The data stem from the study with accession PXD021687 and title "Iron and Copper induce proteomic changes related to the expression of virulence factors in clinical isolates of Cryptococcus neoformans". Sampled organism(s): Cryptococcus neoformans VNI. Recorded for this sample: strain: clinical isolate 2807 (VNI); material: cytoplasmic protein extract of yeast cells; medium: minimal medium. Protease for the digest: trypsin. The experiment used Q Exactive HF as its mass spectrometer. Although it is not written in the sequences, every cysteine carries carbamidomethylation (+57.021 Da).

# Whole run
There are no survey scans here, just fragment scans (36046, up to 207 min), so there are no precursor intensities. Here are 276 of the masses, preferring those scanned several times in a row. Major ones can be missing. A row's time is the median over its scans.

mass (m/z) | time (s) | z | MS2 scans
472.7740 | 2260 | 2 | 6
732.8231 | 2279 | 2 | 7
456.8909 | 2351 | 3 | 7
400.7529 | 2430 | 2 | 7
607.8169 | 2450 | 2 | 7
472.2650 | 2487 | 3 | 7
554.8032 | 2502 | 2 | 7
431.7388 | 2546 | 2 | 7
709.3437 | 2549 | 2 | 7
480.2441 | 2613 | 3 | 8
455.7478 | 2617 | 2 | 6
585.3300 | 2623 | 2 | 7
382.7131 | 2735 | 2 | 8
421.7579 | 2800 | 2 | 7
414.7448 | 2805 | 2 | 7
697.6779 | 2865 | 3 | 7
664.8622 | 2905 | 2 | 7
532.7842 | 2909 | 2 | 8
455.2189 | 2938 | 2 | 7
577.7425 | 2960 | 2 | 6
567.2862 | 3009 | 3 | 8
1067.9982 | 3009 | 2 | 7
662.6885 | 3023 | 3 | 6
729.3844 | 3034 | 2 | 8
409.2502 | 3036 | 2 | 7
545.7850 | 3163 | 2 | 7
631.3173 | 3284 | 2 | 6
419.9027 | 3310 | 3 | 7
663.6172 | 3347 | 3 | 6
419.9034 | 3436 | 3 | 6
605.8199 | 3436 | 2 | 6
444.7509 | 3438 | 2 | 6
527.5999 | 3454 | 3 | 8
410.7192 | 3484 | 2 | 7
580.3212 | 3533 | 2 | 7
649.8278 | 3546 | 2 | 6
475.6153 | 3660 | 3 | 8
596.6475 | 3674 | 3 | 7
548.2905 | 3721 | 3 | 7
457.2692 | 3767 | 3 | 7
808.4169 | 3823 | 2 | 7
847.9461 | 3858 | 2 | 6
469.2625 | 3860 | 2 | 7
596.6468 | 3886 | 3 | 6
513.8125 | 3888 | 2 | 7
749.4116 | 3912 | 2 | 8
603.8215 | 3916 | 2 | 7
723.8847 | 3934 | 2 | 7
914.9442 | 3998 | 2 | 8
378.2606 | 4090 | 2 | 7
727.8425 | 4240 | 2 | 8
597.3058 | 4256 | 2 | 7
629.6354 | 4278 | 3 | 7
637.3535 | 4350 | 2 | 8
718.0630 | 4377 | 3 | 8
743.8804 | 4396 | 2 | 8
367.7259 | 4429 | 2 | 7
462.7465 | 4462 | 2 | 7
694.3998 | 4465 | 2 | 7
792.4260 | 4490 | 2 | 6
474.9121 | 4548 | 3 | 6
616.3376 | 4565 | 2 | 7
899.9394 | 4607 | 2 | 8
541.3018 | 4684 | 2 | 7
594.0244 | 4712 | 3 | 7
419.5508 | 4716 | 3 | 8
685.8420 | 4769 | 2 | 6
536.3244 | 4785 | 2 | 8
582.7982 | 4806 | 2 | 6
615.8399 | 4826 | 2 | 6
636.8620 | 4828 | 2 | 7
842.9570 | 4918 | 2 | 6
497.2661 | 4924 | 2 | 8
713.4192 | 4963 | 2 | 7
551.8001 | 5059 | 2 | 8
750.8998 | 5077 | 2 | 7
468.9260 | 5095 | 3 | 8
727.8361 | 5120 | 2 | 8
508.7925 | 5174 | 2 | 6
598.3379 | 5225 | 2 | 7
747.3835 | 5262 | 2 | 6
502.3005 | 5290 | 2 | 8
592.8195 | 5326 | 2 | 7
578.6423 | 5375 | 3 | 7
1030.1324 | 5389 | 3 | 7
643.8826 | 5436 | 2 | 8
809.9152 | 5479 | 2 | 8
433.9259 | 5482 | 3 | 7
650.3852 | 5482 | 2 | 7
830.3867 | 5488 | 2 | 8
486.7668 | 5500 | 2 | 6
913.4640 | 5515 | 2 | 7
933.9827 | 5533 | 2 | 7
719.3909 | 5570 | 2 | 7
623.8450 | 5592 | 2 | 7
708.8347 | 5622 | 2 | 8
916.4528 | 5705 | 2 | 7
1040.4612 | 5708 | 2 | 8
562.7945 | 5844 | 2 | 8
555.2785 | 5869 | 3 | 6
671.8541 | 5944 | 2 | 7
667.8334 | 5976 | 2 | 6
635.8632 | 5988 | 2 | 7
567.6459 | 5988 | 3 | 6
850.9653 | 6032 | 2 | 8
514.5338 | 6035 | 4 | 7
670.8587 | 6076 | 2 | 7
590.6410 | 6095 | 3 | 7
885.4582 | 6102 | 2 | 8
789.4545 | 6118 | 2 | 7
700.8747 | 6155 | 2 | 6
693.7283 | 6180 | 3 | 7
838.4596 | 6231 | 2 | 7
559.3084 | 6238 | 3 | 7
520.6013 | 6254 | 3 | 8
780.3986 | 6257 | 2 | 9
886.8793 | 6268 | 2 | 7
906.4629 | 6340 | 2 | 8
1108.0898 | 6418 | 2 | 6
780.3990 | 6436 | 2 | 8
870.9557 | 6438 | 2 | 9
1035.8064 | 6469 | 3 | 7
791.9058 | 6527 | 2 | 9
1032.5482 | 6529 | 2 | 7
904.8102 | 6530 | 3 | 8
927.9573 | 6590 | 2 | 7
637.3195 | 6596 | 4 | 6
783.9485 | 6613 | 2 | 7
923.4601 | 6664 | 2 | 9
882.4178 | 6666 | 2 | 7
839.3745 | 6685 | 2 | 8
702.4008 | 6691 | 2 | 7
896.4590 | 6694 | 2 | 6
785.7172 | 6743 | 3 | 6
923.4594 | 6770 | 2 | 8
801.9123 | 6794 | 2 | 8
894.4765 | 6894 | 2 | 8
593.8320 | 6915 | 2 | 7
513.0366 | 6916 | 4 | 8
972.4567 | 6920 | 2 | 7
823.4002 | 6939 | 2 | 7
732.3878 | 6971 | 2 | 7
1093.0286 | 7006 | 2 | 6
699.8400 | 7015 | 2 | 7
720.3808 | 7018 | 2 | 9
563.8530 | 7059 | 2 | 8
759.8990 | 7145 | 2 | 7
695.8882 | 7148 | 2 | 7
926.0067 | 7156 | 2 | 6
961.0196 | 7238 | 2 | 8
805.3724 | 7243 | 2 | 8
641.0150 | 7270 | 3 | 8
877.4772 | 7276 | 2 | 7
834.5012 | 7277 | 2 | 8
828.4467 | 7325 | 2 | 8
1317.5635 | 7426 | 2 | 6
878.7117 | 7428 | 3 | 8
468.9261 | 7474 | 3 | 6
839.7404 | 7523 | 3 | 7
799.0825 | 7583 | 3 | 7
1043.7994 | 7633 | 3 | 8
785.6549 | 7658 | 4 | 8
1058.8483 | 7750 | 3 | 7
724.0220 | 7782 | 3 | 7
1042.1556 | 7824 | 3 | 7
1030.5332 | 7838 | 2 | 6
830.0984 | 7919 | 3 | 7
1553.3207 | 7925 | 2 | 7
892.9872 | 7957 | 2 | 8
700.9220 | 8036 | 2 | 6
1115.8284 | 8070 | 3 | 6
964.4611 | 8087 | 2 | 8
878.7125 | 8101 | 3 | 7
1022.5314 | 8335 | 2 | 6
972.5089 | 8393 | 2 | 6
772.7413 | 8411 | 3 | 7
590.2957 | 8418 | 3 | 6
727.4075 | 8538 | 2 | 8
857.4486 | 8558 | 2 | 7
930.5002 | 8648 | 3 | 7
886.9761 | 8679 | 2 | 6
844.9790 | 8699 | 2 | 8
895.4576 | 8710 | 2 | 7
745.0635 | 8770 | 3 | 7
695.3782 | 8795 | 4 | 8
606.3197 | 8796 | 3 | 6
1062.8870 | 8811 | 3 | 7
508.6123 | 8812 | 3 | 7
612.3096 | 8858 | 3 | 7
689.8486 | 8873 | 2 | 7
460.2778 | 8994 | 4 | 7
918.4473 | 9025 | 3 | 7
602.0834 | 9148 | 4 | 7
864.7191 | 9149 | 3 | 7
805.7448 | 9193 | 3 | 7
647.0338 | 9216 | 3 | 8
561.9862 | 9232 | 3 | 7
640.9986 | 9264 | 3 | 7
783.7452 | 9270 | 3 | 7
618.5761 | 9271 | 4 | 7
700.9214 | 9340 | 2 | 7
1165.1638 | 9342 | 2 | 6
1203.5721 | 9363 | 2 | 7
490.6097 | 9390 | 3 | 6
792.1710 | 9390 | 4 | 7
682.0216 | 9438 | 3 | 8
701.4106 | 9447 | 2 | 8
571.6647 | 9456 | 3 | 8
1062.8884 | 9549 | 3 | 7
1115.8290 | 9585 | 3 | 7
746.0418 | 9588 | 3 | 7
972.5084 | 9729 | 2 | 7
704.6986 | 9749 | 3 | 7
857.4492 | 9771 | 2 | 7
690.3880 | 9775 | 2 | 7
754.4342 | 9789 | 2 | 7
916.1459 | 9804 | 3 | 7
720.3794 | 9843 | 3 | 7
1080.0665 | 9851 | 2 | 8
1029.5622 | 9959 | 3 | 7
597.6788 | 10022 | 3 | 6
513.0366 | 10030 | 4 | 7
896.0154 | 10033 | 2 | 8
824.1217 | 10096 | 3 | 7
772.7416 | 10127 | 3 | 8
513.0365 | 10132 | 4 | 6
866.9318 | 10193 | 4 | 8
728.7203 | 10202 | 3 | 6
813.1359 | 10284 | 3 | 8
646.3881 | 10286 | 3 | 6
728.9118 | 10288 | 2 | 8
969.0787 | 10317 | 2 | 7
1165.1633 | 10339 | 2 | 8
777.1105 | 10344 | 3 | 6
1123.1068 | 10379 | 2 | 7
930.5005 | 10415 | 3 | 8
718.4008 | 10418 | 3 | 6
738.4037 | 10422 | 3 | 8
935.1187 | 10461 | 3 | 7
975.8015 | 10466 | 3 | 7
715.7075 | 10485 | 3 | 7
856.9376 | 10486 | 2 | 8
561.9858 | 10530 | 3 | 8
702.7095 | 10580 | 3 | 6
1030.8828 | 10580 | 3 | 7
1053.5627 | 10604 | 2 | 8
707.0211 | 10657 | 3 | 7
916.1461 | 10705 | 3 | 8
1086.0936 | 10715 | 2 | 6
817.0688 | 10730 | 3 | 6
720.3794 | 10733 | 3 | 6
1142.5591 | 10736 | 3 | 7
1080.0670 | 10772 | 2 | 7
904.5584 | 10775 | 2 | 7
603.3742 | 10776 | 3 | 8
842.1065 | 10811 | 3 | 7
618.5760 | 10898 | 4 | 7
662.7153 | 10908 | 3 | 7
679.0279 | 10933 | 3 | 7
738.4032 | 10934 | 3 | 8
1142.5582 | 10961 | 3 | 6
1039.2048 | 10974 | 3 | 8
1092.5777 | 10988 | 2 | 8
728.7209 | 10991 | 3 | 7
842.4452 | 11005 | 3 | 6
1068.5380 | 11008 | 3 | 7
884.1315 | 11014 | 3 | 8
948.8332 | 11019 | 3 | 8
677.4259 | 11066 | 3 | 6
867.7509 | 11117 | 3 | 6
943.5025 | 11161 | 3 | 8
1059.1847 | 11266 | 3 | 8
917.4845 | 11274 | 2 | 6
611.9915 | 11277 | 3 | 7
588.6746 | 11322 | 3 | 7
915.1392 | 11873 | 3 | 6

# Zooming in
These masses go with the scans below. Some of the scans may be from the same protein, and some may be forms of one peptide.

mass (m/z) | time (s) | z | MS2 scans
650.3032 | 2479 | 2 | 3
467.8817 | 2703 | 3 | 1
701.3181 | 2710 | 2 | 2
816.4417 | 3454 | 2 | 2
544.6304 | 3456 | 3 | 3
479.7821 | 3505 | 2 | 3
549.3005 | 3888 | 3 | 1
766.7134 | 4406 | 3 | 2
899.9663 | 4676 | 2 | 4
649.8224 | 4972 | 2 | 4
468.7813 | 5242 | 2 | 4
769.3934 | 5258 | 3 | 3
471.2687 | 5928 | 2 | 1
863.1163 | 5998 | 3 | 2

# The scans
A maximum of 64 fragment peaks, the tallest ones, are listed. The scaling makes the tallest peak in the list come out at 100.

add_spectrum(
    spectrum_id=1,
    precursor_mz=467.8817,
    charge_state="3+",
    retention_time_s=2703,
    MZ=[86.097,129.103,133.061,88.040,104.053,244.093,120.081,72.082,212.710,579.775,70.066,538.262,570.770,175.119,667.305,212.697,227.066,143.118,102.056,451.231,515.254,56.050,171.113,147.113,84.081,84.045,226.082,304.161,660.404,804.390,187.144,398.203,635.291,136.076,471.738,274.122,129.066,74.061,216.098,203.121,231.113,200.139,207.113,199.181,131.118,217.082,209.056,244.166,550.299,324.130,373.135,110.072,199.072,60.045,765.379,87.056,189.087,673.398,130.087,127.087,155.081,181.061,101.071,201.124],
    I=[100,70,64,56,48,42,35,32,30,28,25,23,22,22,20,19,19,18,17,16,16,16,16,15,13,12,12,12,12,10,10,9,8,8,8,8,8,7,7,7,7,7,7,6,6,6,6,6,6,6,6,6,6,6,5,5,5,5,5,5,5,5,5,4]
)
Shortlist: {"DQESFKESFER": "99%"}
Peaks accounted for: 175.119 y1, 304.161 y2, 451.231 y3, 538.262 y4, 667.305 y5, 398.203 y6++, 471.738 y7++, 515.254 y8++, 579.775 y9++, 244.093 b2, 373.135 b3, 570.770 y9-H2O++, 635.291 y10-NH3++, 226.082 b2-H2O, 227.066 b2-NH3, 88.040 a1, 216.098 a2, 60.045 immonium S, 84.045 immonium E-H2O, 84.081 immonium K-NH3, 101.071 immonium Q, 102.056 immonium E, 120.081 immonium F

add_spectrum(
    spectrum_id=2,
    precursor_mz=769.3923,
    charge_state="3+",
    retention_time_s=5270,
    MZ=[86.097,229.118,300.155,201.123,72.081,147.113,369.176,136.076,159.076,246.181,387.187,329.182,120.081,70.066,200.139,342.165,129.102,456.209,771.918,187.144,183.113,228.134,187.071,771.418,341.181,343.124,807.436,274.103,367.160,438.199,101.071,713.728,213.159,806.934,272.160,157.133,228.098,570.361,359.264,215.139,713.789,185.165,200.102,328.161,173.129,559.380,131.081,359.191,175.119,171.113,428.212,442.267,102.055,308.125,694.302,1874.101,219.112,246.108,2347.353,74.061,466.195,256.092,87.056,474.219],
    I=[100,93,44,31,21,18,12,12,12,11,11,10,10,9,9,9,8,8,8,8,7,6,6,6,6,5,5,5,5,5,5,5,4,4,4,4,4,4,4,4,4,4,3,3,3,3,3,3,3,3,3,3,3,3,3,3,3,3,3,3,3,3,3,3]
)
Shortlist: {"LDASSGYAGAQITPHYDSLLVK": "90%"}
Peaks accounted for: 147.113 y1, 74.061 y1++, 246.181 y2, 359.264 y3, 559.380 y5, 771.418 y14++, 806.934 y15++, 229.118 b2, 300.155 b3, 387.187 b4, 474.219 b5, 694.302 b7, 129.102 y1-H2O, 369.176 b4-H2O, 456.209 b5-H2O, 201.123 a2, 272.160 a3, 359.191 a4, 131.081 internal-AS-CO, 159.076 internal-AS, 185.165 internal-LV-CO, 187.071 internal-DA, 187.144 internal-IT-CO, 200.102 internal-AQ, 213.159 internal-LV, 215.139 internal-IT, 228.098 internal-ASS-H2O, 246.108 internal-ASS, 256.092 internal-DAS-H2O, 274.103 internal-DAS, 308.125 internal-SGY, 328.161 internal-AGAQ, 70.066 immonium P, 72.081 immonium V, 86.097 immonium L/I, 101.071 immonium Q, 136.076 immonium Y, 771.918 y14++ 13C, 807.436 y15++ 13C

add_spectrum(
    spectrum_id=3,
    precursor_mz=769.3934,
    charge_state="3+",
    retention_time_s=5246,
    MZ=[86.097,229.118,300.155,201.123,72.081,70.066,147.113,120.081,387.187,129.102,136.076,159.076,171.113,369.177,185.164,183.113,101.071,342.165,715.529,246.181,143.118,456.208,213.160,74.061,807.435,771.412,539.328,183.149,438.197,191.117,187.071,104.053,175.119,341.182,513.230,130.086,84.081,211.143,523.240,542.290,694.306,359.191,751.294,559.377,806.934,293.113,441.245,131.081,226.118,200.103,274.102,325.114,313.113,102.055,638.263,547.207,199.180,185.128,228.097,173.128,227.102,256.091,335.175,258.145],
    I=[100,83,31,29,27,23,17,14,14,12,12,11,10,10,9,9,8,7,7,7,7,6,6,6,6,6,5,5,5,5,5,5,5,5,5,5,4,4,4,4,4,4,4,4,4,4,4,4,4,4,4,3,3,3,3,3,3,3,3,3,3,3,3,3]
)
The same precursor as scan 2 and at about the same time. The peaks in common include scan 2's b4, b7, y1, y1++, y2, y5, y14++ and y15++.
Shortlist: {"LDASSGYAGAQITPHYDSLLVK": "90%"}
Peaks accounted for: 147.113 y1, 74.061 y1++, 246.181 y2, 559.377 y5, 771.412 y14++, 806.934 y15++, 229.118 b2, 300.155 b3, 387.187 b4, 694.306 b7, 129.102 y1-H2O, 130.086 y1-NH3, 369.177 b4-H2O, 456.208 b5-H2O, 513.230 b6-H2O, 201.123 a2, 359.191 a4, 131.081 internal-AS-CO, 159.076 internal-AS, 185.164 internal-LV-CO, 187.071 internal-DA, 200.103 internal-AQ, 213.160 internal-LV, 256.091 internal-DAS-H2O, 274.102 internal-DAS, 70.066 immonium P, 72.081 immonium V, 84.081 immonium K-NH3, 86.097 immonium L/I, 101.071 immonium Q, 136.076 immonium Y, 807.435 y15++ 13C

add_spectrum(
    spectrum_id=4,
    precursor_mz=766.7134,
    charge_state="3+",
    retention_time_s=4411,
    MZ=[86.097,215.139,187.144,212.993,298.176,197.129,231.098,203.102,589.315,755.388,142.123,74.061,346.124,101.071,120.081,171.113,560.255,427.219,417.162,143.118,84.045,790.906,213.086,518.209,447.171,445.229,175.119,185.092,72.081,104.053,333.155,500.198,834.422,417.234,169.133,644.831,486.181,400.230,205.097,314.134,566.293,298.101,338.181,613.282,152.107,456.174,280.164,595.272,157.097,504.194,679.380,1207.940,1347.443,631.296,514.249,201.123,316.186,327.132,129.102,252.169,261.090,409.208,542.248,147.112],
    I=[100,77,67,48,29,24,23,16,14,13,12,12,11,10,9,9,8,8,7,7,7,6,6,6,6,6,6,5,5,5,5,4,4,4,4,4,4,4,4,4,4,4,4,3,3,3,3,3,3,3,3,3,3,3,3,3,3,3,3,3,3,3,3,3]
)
Shortlist: {"ITTEDASAGFQPDTGKIEVYR": "99%"}
Peaks accounted for: 175.119 y1, 338.181 y2, 566.293 y4, 679.380 y5, 589.315 y10++, 755.388 y13++, 790.906 y14++, 834.422 y15++, 215.139 b2, 316.186 b3, 445.229 b4, 560.255 b5, 631.296 b6, 644.831 y11-NH3++, 197.129 b2-H2O, 298.176 b3-H2O, 427.219 b4-H2O, 542.248 b5-H2O, 613.282 b6-H2O, 187.144 a2, 417.234 a4, 185.092 internal-PD-CO, 203.102 internal-TT, 205.097 internal-GF, 213.086 internal-PD, 231.098 internal-TE, 314.134 internal-PDT, 333.155 internal-GFQ, 346.124 internal-TED, 417.162 internal-TEDA, 447.171 internal-TTED, 72.081 immonium V, 74.061 immonium T, 84.045 immonium E-H2O, 86.097 immonium L/I, 101.071 immonium Q, 120.081 immonium F

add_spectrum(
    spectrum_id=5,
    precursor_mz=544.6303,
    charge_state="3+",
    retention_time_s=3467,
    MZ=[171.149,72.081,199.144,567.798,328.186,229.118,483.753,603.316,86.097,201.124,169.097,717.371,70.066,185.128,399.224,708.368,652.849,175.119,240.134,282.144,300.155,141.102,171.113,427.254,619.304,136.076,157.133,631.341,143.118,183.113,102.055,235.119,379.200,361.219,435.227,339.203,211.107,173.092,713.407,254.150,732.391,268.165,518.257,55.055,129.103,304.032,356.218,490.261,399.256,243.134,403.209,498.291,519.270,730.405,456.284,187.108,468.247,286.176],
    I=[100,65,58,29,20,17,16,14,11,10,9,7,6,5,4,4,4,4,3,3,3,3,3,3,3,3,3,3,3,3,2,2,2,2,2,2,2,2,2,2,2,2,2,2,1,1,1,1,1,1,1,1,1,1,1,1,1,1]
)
Shortlist: {"VVEVAPAPHLEESVR": "99%"}
Peaks accounted for: 175.119 y1, 361.219 y3, 490.261 y4, 619.304 y5, 732.391 y6, 435.227 y7++, 483.753 y8++, 519.270 y9++, 567.798 y10++, 603.316 y11++, 652.849 y12++, 717.371 y13++, 199.144 b2, 328.186 b3, 427.254 b4, 498.291 b5, 708.368 y13-H2O++, 171.149 a2, 399.256 a4, 141.102 internal-AP-CO, 143.118 internal-VA-CO, 169.097 internal-AP, 171.113 internal-VA, 187.108 internal-SV, 201.124 internal-VE-CO, 211.107 internal-VE-H2O, 229.118 internal-VE, 235.119 internal-PH, 240.134 internal-APA, 243.134 internal-LE, 268.165 internal-VAP, 282.144 internal-EVA-H2O, 300.155 internal-EVA, 339.203 internal-VAPA, 399.224 internal-VEVA, 403.209 internal-PAPH, 70.066 immonium P, 72.081 immonium V, 86.097 immonium L/I, 102.055 immonium E

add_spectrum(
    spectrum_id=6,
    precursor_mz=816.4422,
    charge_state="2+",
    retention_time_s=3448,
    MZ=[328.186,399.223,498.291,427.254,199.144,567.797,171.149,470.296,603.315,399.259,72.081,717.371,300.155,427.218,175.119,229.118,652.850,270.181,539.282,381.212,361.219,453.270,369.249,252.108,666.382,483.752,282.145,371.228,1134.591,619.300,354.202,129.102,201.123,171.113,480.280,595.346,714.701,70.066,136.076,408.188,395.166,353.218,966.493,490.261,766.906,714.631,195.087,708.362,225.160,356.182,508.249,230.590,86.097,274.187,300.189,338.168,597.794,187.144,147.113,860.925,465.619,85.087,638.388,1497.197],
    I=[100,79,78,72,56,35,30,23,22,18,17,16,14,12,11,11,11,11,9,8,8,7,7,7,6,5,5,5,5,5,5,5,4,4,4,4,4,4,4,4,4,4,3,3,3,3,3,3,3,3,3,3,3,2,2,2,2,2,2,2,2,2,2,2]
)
Same neutral mass as scan 5, at another charge and at about the same time. Recurring here: that scan's y3, y4, y5, y8++, y10++, y11++, y12++ and y13++.
Shortlist: {"VVEVAPAPHLEESVR": "99%"}
Peaks accounted for: 175.119 y1, 274.187 y2, 361.219 y3, 490.261 y4, 619.300 y5, 966.493 y8, 483.752 y8++, 1134.591 y10, 567.797 y10++, 603.315 y11++, 652.850 y12++, 717.371 y13++, 766.906 y14++, 199.144 b2, 328.186 b3, 427.254 b4, 498.291 b5, 595.346 b6, 666.382 b7, 708.362 y13-H2O++, 480.280 b5-H2O, 171.149 a2, 300.189 a3, 399.259 a4, 470.296 a5, 638.388 a7, 171.113 internal-VA, 201.123 internal-VE-CO, 229.118 internal-VE, 282.145 internal-EVA-H2O, 300.155 internal-EVA, 399.223 internal-VEVA, 70.066 immonium P, 72.081 immonium V, 86.097 immonium L/I

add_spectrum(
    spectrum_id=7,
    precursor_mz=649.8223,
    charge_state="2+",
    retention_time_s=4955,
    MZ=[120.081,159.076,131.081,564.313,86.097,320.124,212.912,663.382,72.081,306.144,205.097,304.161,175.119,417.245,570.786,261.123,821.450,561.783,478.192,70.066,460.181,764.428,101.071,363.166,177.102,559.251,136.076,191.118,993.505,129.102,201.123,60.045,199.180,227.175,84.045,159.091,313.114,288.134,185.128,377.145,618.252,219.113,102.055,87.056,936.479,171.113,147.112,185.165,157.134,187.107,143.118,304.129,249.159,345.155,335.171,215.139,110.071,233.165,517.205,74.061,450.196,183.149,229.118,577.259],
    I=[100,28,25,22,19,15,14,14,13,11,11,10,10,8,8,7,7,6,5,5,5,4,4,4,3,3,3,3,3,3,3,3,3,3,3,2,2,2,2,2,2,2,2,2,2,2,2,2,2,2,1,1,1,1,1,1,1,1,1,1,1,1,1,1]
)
Shortlist: {"SAFGDGTVFIER": "99%"}
Peaks accounted for: 175.119 y1, 304.161 y2, 417.245 y3, 564.313 y4, 663.382 y5, 764.428 y6, 821.450 y7, 936.479 y8, 993.505 y9, 570.786 y10++, 159.076 b2, 306.144 b3, 363.166 b4, 478.192 b5, 561.783 y10-H2O++, 288.134 b3-H2O, 345.155 b4-H2O, 460.181 b5-H2O, 517.205 b6-H2O, 618.252 b7-H2O, 60.045 a1, 131.081 a2, 335.171 a4, 450.196 a5, 177.102 internal-FG-CO, 191.118 internal-AF-CO, 201.123 internal-TV, 205.097 internal-FG, 219.113 internal-AF, 320.124 internal-FGD, 377.145 internal-FGDG, 72.081 immonium V, 74.061 immonium T, 84.045 immonium E-H2O, 86.097 immonium L/I, 102.055 immonium E, 120.081 immonium F

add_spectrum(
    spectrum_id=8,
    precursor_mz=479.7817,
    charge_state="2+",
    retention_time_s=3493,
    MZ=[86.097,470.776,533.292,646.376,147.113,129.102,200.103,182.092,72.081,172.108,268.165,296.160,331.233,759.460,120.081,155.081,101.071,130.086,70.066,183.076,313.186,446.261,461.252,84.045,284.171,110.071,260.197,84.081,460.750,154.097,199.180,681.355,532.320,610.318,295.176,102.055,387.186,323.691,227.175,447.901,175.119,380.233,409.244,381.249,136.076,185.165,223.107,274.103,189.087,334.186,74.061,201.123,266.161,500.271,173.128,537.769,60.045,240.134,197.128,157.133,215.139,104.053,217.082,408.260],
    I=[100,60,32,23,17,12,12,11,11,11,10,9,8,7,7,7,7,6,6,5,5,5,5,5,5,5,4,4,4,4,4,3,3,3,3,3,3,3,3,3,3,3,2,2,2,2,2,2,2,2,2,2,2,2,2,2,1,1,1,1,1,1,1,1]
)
Shortlist: {"QAILSDALK": "99%"}
Peaks accounted for: 147.113 y1, 260.197 y2, 331.233 y3, 446.261 y4, 533.292 y5, 646.376 y6, 323.691 y6++, 759.460 y7, 380.233 y7++, 200.103 b2, 313.186 b3, 129.102 y1-H2O, 130.086 y1-NH3, 182.092 b2-H2O, 183.076 b2-NH3, 295.176 b3-H2O, 296.160 b3-NH3, 408.260 b4-H2O, 409.244 b4-NH3, 610.318 b6-H2O, 681.355 b7-H2O, 101.071 a1, 172.108 a2, 470.776 parent-H2O++, 173.128 internal-LS-CO, 199.180 internal-IL-CO, 201.123 internal-LS, 227.175 internal-IL, 274.103 internal-SDA, 387.186 internal-LSDA, 60.045 immonium S, 84.045 immonium Q-NH3, 84.081 immonium K-NH3, 86.097 immonium L/I

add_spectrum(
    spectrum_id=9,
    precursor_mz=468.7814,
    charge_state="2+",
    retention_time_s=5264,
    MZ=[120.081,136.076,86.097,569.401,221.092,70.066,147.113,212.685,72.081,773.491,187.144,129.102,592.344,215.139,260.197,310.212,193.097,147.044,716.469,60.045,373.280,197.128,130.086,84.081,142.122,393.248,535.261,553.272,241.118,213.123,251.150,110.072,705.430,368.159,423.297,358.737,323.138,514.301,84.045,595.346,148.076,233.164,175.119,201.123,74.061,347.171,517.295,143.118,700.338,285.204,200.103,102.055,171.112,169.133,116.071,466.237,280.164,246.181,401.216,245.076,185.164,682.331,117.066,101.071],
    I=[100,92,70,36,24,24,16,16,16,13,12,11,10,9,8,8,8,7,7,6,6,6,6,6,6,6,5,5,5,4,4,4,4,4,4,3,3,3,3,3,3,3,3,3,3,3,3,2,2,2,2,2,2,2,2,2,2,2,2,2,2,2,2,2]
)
Shortlist: {"YGFPVIIK": "99%"}
Peaks accounted for: 147.113 y1, 260.197 y2, 373.280 y3, 569.401 y5, 285.204 y5++, 716.469 y6, 358.737 y6++, 773.491 y7, 221.092 b2, 368.159 b3, 129.102 y1-H2O, 130.086 y1-NH3, 193.097 a2, 169.133 internal-PV-CO, 197.128 internal-PV, 310.212 internal-PVI, 401.216 internal-GFPV, 423.297 internal-PVII, 70.066 immonium P, 72.081 immonium V, 84.081 immonium K-NH3, 86.097 immonium L/I, 120.081 immonium F, 136.076 immonium Y

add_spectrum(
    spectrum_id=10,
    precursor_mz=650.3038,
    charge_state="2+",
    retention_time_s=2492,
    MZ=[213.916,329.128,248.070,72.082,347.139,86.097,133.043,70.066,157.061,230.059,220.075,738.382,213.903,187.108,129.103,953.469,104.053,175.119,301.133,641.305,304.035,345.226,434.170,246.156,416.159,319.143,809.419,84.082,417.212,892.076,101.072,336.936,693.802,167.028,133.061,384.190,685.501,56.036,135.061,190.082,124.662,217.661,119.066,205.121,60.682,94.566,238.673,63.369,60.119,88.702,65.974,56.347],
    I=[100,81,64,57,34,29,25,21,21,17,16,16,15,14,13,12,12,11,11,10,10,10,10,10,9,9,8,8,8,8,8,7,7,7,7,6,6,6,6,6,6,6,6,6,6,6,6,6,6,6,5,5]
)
Shortlist: {"CSVSGATYEVAR": "99%"}
Peaks accounted for: 175.119 y1, 246.156 y2, 345.226 y3, 738.382 y6, 809.419 y7, 953.469 y9, 248.070 b2, 347.139 b3, 434.170 b4, 230.059 b2-H2O, 329.128 b3-H2O, 416.159 b4-H2O, 133.043 a1, 220.075 a2, 319.143 a3, 641.305 parent-H2O++, 187.108 internal-SV, 72.082 immonium V

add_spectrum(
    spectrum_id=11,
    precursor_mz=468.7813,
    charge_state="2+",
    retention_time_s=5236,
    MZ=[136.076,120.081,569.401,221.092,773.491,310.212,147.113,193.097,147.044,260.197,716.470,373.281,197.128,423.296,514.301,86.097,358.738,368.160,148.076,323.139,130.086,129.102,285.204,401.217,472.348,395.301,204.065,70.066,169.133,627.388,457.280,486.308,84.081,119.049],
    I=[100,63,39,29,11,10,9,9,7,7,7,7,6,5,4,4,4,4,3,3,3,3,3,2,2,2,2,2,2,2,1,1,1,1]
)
Same precursor as scan 9 and at about the same time. The peaks in common include scan 9's y1, y2, y3, y5, y5++, y6, y6++ and y7.
Shortlist: {"YGFPVIIK": "99%"}
Peaks accounted for: 147.113 y1, 260.197 y2, 373.281 y3, 472.348 y4, 569.401 y5, 285.204 y5++, 716.470 y6, 358.738 y6++, 773.491 y7, 221.092 b2, 368.160 b3, 129.102 y1-H2O, 130.086 y1-NH3, 193.097 a2, 169.133 internal-PV-CO, 197.128 internal-PV, 310.212 internal-PVI, 401.217 internal-GFPV, 423.296 internal-PVII, 457.280 internal-FPVI, 70.066 immonium P, 84.081 immonium K-NH3, 86.097 immonium L/I, 120.081 immonium F, 136.076 immonium Y

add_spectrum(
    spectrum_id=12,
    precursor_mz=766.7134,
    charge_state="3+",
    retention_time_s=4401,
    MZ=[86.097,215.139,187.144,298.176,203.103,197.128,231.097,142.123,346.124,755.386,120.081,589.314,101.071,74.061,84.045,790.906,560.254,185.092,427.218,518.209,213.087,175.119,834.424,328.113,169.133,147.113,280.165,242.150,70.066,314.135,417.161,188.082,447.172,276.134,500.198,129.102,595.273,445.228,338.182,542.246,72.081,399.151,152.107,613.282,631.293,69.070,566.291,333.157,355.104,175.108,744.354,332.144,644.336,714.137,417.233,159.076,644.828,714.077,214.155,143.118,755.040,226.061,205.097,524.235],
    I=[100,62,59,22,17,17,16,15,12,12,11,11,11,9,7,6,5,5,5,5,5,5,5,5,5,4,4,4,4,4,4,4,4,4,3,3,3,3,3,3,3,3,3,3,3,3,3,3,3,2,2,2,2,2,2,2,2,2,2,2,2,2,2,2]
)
The same precursor as scan 4 and at about the same time. Recurring here: that scan's b6, y1, y2, y4, y10++, y13++, y14++ and y15++.
Shortlist: {"ITTEDASAGFQPDTGKIEVYR": "99%"}
Peaks accounted for: 175.119 y1, 338.182 y2, 566.291 y4, 589.314 y10++, 755.386 y13++, 790.906 y14++, 834.424 y15++, 215.139 b2, 445.228 b4, 560.254 b5, 631.293 b6, 644.336 y11-H2O++, 644.828 y11-NH3++, 197.128 b2-H2O, 298.176 b3-H2O, 427.218 b4-H2O, 542.246 b5-H2O, 613.282 b6-H2O, 187.144 a2, 417.233 a4, 159.076 internal-AS, 175.108 internal-TT-CO, 185.092 internal-PD-CO, 203.103 internal-TT, 205.097 internal-GF, 213.087 internal-PD, 231.097 internal-TE, 276.134 internal-FQ, 314.135 internal-PDT, 328.113 internal-TED-H2O, 332.144 internal-TTE, 333.157 internal-GFQ, 346.124 internal-TED, 417.161 internal-TEDA, 447.172 internal-TTED, 70.066 immonium P, 72.081 immonium V, 74.061 immonium T, 84.045 immonium E-H2O, 86.097 immonium L/I, 101.071 immonium Q, 120.081 immonium F

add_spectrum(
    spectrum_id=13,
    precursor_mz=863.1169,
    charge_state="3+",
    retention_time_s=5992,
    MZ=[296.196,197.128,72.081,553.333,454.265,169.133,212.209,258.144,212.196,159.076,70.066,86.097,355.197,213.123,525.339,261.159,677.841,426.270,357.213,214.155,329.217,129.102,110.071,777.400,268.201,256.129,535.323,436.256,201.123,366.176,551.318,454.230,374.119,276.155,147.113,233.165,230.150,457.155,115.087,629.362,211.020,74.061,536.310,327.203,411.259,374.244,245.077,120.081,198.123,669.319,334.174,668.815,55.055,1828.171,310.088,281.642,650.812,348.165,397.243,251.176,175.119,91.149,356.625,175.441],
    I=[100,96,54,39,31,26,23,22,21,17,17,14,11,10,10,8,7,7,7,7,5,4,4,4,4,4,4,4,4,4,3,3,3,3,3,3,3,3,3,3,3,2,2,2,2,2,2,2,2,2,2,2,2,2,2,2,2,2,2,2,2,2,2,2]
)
Shortlist: {"TGVPVVPGTPGPVESYDKAAEFIEK": "90%"}
Peaks accounted for: 147.113 y1, 74.061 y1++, 276.155 y2, 536.310 y4, 777.400 y22+++, 159.076 b2, 258.144 b3, 355.197 b4, 454.265 b5, 553.333 b6, 129.102 y1-H2O, 436.256 b5-H2O, 535.323 b6-H2O, 230.150 a3, 327.203 a4, 426.270 a5, 525.339 a6, 256.129 internal-PGT, 296.196 internal-VPV, 551.318 internal-PVVPGT, 70.066 immonium P, 72.081 immonium V, 86.097 immonium L/I, 120.081 immonium F

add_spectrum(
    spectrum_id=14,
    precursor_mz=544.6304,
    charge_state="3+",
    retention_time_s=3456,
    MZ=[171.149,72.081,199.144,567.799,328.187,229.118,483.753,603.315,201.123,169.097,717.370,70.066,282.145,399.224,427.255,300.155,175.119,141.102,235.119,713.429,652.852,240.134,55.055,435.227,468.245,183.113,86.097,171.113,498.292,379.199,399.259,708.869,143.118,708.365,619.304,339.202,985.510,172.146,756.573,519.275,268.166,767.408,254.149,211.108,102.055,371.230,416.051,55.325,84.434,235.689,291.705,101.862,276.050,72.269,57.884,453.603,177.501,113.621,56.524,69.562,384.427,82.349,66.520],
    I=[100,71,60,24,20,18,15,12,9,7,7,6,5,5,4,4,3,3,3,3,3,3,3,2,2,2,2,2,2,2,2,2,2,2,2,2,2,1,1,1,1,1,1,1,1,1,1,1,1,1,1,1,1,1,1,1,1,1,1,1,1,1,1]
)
Same precursor as scan 5 and at about the same time. Shared peaks include scan 5's y5, y7++, y8++, y9++, y10++, y11++, y12++ and y13++.
Shortlist: {"VVEVAPAPHLEESVR": "99%"}
Peaks accounted for: 175.119 y1, 619.304 y5, 435.227 y7++, 483.753 y8++, 519.275 y9++, 567.799 y10++, 603.315 y11++, 652.852 y12++, 717.370 y13++, 199.144 b2, 328.187 b3, 427.255 b4, 498.292 b5, 708.365 y13-H2O++, 171.149 a2, 399.259 a4, 141.102 internal-AP-CO, 143.118 internal-VA-CO, 169.097 internal-AP, 171.113 internal-VA, 201.123 internal-VE-CO, 211.108 internal-VE-H2O, 229.118 internal-VE, 235.119 internal-PH, 240.134 internal-APA, 268.166 internal-VAP, 282.145 internal-EVA-H2O, 300.155 internal-EVA, 339.202 internal-VAPA, 399.224 internal-VEVA, 70.066 immonium P, 72.081 immonium V, 86.097 immonium L/I, 102.055 immonium E, 708.869 y13-H2O++ 13C

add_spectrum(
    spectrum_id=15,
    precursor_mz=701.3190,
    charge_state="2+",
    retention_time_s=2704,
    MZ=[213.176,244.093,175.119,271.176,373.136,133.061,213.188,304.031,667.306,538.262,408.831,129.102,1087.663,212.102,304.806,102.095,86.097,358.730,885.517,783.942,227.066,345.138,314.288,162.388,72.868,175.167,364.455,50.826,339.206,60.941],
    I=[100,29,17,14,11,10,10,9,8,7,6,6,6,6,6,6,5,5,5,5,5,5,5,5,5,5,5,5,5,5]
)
Same neutral mass as scan 1, in a different charge state and at about the same time. The peaks in common include scan 1's b2, b3, y1, y4 and y5.
Shortlist: {"DQESFKESFER": "99%"}
Peaks accounted for: 175.119 y1, 538.262 y4, 667.306 y5, 244.093 b2, 373.136 b3, 227.066 b2-NH3, 345.138 a3

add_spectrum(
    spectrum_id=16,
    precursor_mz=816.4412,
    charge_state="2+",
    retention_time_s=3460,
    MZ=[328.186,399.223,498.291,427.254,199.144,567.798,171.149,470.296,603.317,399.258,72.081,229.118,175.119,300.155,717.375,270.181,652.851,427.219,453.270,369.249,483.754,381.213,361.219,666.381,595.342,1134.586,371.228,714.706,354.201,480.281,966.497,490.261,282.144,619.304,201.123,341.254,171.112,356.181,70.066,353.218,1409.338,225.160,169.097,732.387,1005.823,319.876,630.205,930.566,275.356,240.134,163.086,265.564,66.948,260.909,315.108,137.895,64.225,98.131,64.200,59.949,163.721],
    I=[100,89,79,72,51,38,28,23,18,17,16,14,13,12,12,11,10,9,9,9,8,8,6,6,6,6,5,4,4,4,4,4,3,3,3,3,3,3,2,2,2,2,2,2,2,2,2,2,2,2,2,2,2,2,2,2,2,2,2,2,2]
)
Same neutral mass as scan 5, at another charge and at about the same time. Shared peaks include that scan's y4, y5, y6, y8++, y10++, y11++, y12++ and y13++.
Shortlist: {"VVEVAPAPHLEESVR": "99%"}
Peaks accounted for: 175.119 y1, 361.219 y3, 490.261 y4, 619.304 y5, 732.387 y6, 966.497 y8, 483.754 y8++, 1134.586 y10, 567.798 y10++, 603.317 y11++, 652.851 y12++, 717.375 y13++, 199.144 b2, 328.186 b3, 427.254 b4, 498.291 b5, 595.342 b6, 666.381 b7, 480.281 b5-H2O, 171.149 a2, 399.258 a4, 470.296 a5, 169.097 internal-AP, 171.112 internal-VA, 201.123 internal-VE-CO, 229.118 internal-VE, 240.134 internal-APA, 282.144 internal-EVA-H2O, 300.155 internal-EVA, 399.223 internal-VEVA, 70.066 immonium P, 72.081 immonium V

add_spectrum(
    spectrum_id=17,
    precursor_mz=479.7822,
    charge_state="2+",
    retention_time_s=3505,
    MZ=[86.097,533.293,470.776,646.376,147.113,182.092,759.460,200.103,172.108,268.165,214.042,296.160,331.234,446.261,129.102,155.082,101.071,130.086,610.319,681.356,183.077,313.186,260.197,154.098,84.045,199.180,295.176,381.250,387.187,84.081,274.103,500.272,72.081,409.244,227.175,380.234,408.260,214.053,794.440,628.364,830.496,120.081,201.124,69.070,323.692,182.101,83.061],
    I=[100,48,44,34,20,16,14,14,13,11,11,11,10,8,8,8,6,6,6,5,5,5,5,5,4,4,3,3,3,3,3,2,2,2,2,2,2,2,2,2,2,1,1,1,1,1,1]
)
The same precursor as scan 8 and at about the same time. Recurring here: scan 8's y2, y3, y4, y5, y6, y6++, y7 and y7++.
Shortlist: {"QAILSDALK": "99%"}
Peaks accounted for: 147.113 y1, 260.197 y2, 331.234 y3, 446.261 y4, 533.293 y5, 646.376 y6, 323.692 y6++, 759.460 y7, 380.234 y7++, 830.496 y8, 200.103 b2, 313.186 b3, 129.102 y1-H2O, 130.086 y1-NH3, 628.364 y6-H2O, 182.092 b2-H2O, 183.077 b2-NH3, 295.176 b3-H2O, 296.160 b3-NH3, 408.260 b4-H2O, 409.244 b4-NH3, 610.319 b6-H2O, 681.356 b7-H2O, 794.440 b8-H2O, 101.071 a1, 172.108 a2, 470.776 parent-H2O++, 199.180 internal-IL-CO, 201.124 internal-LS, 227.175 internal-IL, 274.103 internal-SDA, 387.187 internal-LSDA, 84.045 immonium Q-NH3, 84.081 immonium K-NH3, 86.097 immonium L/I

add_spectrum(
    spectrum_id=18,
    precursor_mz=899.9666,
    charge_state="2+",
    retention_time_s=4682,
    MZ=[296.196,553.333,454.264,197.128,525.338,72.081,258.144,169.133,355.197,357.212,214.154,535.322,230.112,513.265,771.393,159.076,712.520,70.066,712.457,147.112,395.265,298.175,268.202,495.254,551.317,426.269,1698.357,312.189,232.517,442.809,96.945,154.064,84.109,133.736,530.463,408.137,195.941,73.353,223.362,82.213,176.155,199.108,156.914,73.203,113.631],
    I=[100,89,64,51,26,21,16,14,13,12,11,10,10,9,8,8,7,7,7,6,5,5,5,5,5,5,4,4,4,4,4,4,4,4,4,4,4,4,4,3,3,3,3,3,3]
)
Compared with scan 13, the neutral mass is about 788.41 Da lighter. The peaks in common include scan 13's b2, b3, b4, b5, b6 and y1.
Shortlist: {"TGVPVVPGTPGPVESYDK": "90%"}
Peaks accounted for: 147.112 y1, 771.393 y15++, 159.076 b2, 258.144 b3, 355.197 b4, 454.264 b5, 553.333 b6, 535.322 b6-H2O, 426.269 a5, 525.338 a6, 169.133 internal-VP-CO, 197.128 internal-VP, 199.108 internal-TP, 296.196 internal-VPV, 395.265 internal-VPVV, 551.317 internal-PVVPGT, 70.066 immonium P, 72.081 immonium V

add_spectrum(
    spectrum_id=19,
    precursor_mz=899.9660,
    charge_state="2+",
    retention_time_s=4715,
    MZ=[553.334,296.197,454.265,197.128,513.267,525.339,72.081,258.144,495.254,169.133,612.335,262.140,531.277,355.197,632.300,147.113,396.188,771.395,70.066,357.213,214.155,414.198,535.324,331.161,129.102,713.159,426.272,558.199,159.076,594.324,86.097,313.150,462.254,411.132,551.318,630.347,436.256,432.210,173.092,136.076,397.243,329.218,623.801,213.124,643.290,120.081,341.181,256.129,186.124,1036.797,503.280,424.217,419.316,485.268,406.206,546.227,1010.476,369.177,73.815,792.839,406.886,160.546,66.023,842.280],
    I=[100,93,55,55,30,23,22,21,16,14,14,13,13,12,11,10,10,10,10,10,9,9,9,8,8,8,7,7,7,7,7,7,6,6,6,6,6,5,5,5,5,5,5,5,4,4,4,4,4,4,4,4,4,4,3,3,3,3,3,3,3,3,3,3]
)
Same precursor as scan 18. Recurring here: that scan's b2, b3, b4, b5, b6, y1 and y15++.
Shortlist: {"TGVPVVPGTPGPVESYDK": "90%"}
Peaks accounted for: 147.113 y1, 262.140 y2, 623.801 y12++, 771.395 y15++, 159.076 b2, 258.144 b3, 355.197 b4, 454.265 b5, 553.334 b6, 129.102 y1-H2O, 436.256 b5-H2O, 535.324 b6-H2O, 426.272 a5, 525.339 a6, 256.129 internal-PGT, 296.197 internal-VPV, 313.150 internal-GTPG, 551.318 internal-PVVPGT, 70.066 immonium P, 72.081 immonium V, 136.076 immonium Y
Looks chimeric with: ATGTTVVADTGDFTSIDK [z=2] - 173.092 b2, 331.161 b4, 432.210 b5, 462.254 y4, 531.277 b6, 630.347 b7

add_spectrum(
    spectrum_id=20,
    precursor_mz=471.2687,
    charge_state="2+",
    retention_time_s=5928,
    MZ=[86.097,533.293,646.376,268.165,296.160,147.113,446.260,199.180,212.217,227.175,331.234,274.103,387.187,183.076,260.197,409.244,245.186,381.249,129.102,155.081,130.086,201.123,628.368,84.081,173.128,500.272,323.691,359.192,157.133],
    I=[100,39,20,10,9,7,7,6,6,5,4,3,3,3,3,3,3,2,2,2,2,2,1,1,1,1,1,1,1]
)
Against scan 8, this peptide measures about 17.03 Da lighter. Shared peaks include that scan's y1, y2, y3, y4, y5, y6 and y6++. Shifted by that mass: scan 8's b2 to 183.076, b3 to 296.160.
Shortlist: {"[-17.0265]-QAILSDALK": "99%"}
Peaks accounted for: 147.113 y1, 260.197 y2, 331.234 y3, 446.260 y4, 533.293 y5, 646.376 y6, 323.691 y6++, 183.076 b2, 296.160 b3, 409.244 b4, 129.102 y1-H2O, 130.086 y1-NH3, 628.368 y6-H2O, 155.081 a2, 268.165 a3, 381.249 a4, 173.128 internal-LS-CO, 199.180 internal-IL-CO, 201.123 internal-LS, 227.175 internal-IL, 274.103 internal-SDA, 387.187 internal-LSDA, 84.081 immonium K-NH3, 86.097 immonium L/I

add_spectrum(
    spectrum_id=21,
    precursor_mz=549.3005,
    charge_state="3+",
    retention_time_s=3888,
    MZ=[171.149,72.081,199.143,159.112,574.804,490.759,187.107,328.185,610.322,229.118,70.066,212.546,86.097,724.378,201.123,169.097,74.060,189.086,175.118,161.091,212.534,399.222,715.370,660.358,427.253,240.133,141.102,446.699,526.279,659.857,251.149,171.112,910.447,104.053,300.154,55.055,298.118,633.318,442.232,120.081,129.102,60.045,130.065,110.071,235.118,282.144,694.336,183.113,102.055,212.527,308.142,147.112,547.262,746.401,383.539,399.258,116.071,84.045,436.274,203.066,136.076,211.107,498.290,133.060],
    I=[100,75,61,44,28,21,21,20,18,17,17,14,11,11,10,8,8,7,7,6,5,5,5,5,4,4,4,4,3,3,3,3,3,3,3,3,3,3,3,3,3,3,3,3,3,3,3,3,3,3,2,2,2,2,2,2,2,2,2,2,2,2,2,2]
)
Shortlist: {"VVEVAPAPHLEE[+14.0157]SVR": "45%", "VVEVAPAPHLE[+14.0157]ESVR": "45%"}
The peaks do not settle the modification site.
Peaks accounted for (top candidate): 175.118 y1, 633.318 y5, 746.401 y6, 442.232 y7++, 490.759 y8++, 526.279 y9++, 574.804 y10++, 610.322 y11++, 659.857 y12++, 724.378 y13++, 199.143 b2, 328.185 b3, 427.253 b4, 498.290 b5, 715.370 y13-H2O++, 171.149 a2, 399.258 a4, 141.102 internal-AP-CO, 159.112 internal-SV-CO, 169.097 internal-AP, 171.112 internal-VA, 187.107 internal-SV, 201.123 internal-VE-CO, 211.107 internal-VE-H2O, 229.118 internal-VE, 235.118 internal-PH, 240.133 internal-APA, 251.149 internal-HL, 282.144 internal-EVA-H2O, 300.154 internal-EVA, 399.222 internal-VEVA, 60.045 immonium S, 70.066 immonium P, 72.081 immonium V, 84.045 immonium E-H2O, 86.097 immonium L/I, 102.055 immonium E, 110.071 immonium H, 660.358 y12++ 13C

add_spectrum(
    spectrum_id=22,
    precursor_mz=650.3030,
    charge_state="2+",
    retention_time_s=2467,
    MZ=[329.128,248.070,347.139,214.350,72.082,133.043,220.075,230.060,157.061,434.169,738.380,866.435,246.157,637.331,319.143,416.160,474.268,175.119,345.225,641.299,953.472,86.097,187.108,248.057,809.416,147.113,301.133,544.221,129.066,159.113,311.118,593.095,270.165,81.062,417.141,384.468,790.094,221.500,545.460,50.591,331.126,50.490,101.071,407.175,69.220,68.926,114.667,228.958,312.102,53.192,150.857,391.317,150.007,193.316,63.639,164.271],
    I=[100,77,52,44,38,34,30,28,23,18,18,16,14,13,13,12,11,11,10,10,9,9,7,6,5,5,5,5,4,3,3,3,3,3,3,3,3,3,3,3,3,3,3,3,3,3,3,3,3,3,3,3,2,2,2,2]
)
The same precursor as scan 10 and at about the same time. The peaks in common include scan 10's b3, b4, y1, y2, y3, y6, y7 and y9.
Shortlist: {"CSVSGATYEVAR": "99%"}
Peaks accounted for: 175.119 y1, 246.157 y2, 345.225 y3, 474.268 y4, 637.331 y5, 738.380 y6, 809.416 y7, 866.435 y8, 953.472 y9, 248.070 b2, 347.139 b3, 434.169 b4, 230.060 b2-H2O, 329.128 b3-H2O, 416.160 b4-H2O, 544.221 b6-H2O, 133.043 a1, 220.075 a2, 319.143 a3, 641.299 parent-H2O++, 101.071 internal-GA-CO, 129.066 internal-GA, 159.113 internal-SV-CO, 187.108 internal-SV, 72.082 immonium V

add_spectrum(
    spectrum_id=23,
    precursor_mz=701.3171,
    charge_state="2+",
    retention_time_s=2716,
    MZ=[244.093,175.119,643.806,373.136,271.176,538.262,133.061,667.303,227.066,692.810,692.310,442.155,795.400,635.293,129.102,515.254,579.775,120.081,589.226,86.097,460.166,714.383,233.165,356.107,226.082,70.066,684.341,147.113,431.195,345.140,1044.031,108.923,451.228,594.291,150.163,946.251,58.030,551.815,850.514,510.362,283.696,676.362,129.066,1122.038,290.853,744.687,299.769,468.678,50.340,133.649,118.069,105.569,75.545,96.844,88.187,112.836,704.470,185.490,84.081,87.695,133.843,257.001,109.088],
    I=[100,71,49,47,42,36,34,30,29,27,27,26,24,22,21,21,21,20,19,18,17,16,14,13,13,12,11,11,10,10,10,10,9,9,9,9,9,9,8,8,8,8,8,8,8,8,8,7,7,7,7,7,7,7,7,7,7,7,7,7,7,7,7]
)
The same neutral mass as scan 1, at another charge and at about the same time. Shared peaks include scan 1's b2, b3, y1, y3, y4, y5, y8++ and y9++.
Shortlist: {"DQESFKESFER": "99%"}
Peaks accounted for: 175.119 y1, 451.228 y3, 538.262 y4, 667.303 y5, 795.400 y6, 515.254 y8++, 579.775 y9++, 643.806 y10++, 244.093 b2, 373.136 b3, 460.166 b4, 635.293 y10-NH3++, 226.082 b2-H2O, 227.066 b2-NH3, 356.107 b3-NH3, 442.155 b4-H2O, 589.226 b5-H2O, 345.140 a3, 692.310 parent-H2O++, 692.810 parent-NH3++, 84.081 immonium K-NH3, 120.081 immonium F

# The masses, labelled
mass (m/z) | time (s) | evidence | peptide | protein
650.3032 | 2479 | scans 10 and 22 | CSVSGATYEVAR | Pyruvate carboxylase (J9VP17)
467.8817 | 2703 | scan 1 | DQESFKESFER | Pyruvate carboxylase (J9VP17)
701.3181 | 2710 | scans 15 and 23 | DQESFKESFER | Pyruvate carboxylase (J9VP17)
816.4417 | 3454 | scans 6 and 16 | VVEVAPAPHLEESVR | Pyruvate carboxylase (J9VP17)
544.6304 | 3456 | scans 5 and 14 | VVEVAPAPHLEESVR | Pyruvate carboxylase (J9VP17)
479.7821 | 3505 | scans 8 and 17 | QAILSDALK | Pyruvate carboxylase (J9VP17)
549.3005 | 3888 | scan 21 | VVEVAPAPHLEE[+14.0157]SVR (site uncertain) | Pyruvate carboxylase (J9VP17)
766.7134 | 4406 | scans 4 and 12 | ITTEDASAGFQPDTGKIEVYR | Pyruvate carboxylase (J9VP17)
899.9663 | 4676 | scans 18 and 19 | TGVPVVPGTPGPVESYDK | Pyruvate carboxylase (J9VP17)
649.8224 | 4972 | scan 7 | SAFGDGTVFIER | Pyruvate carboxylase (J9VP17)
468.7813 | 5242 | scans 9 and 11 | YGFPVIIK | Pyruvate carboxylase (J9VP17)
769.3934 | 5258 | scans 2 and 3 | LDASSGYAGAQITPHYDSLLVK | Pyruvate carboxylase (J9VP17)
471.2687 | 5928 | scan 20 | [-17.0265]-QAILSDALK | Pyruvate carboxylase (J9VP17)
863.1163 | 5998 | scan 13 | TGVPVVPGTPGPVESYDKAAEFIEK | Pyruvate carboxylase (J9VP17)

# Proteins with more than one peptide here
- Scans 1, 2, 3, 4, 5, 6, 7, 8, 9, 10, 11, 12, 13, 14, 15, 16, 17, 18, 19, 20, 21, 22 and 23: 10 peptides of Pyruvate carboxylase (CNAG_05907, J9VP17). These scans cover residues 179-211, 226-236, 243-254, 291-314, 395-415 and 424-457 of its 1203 residues.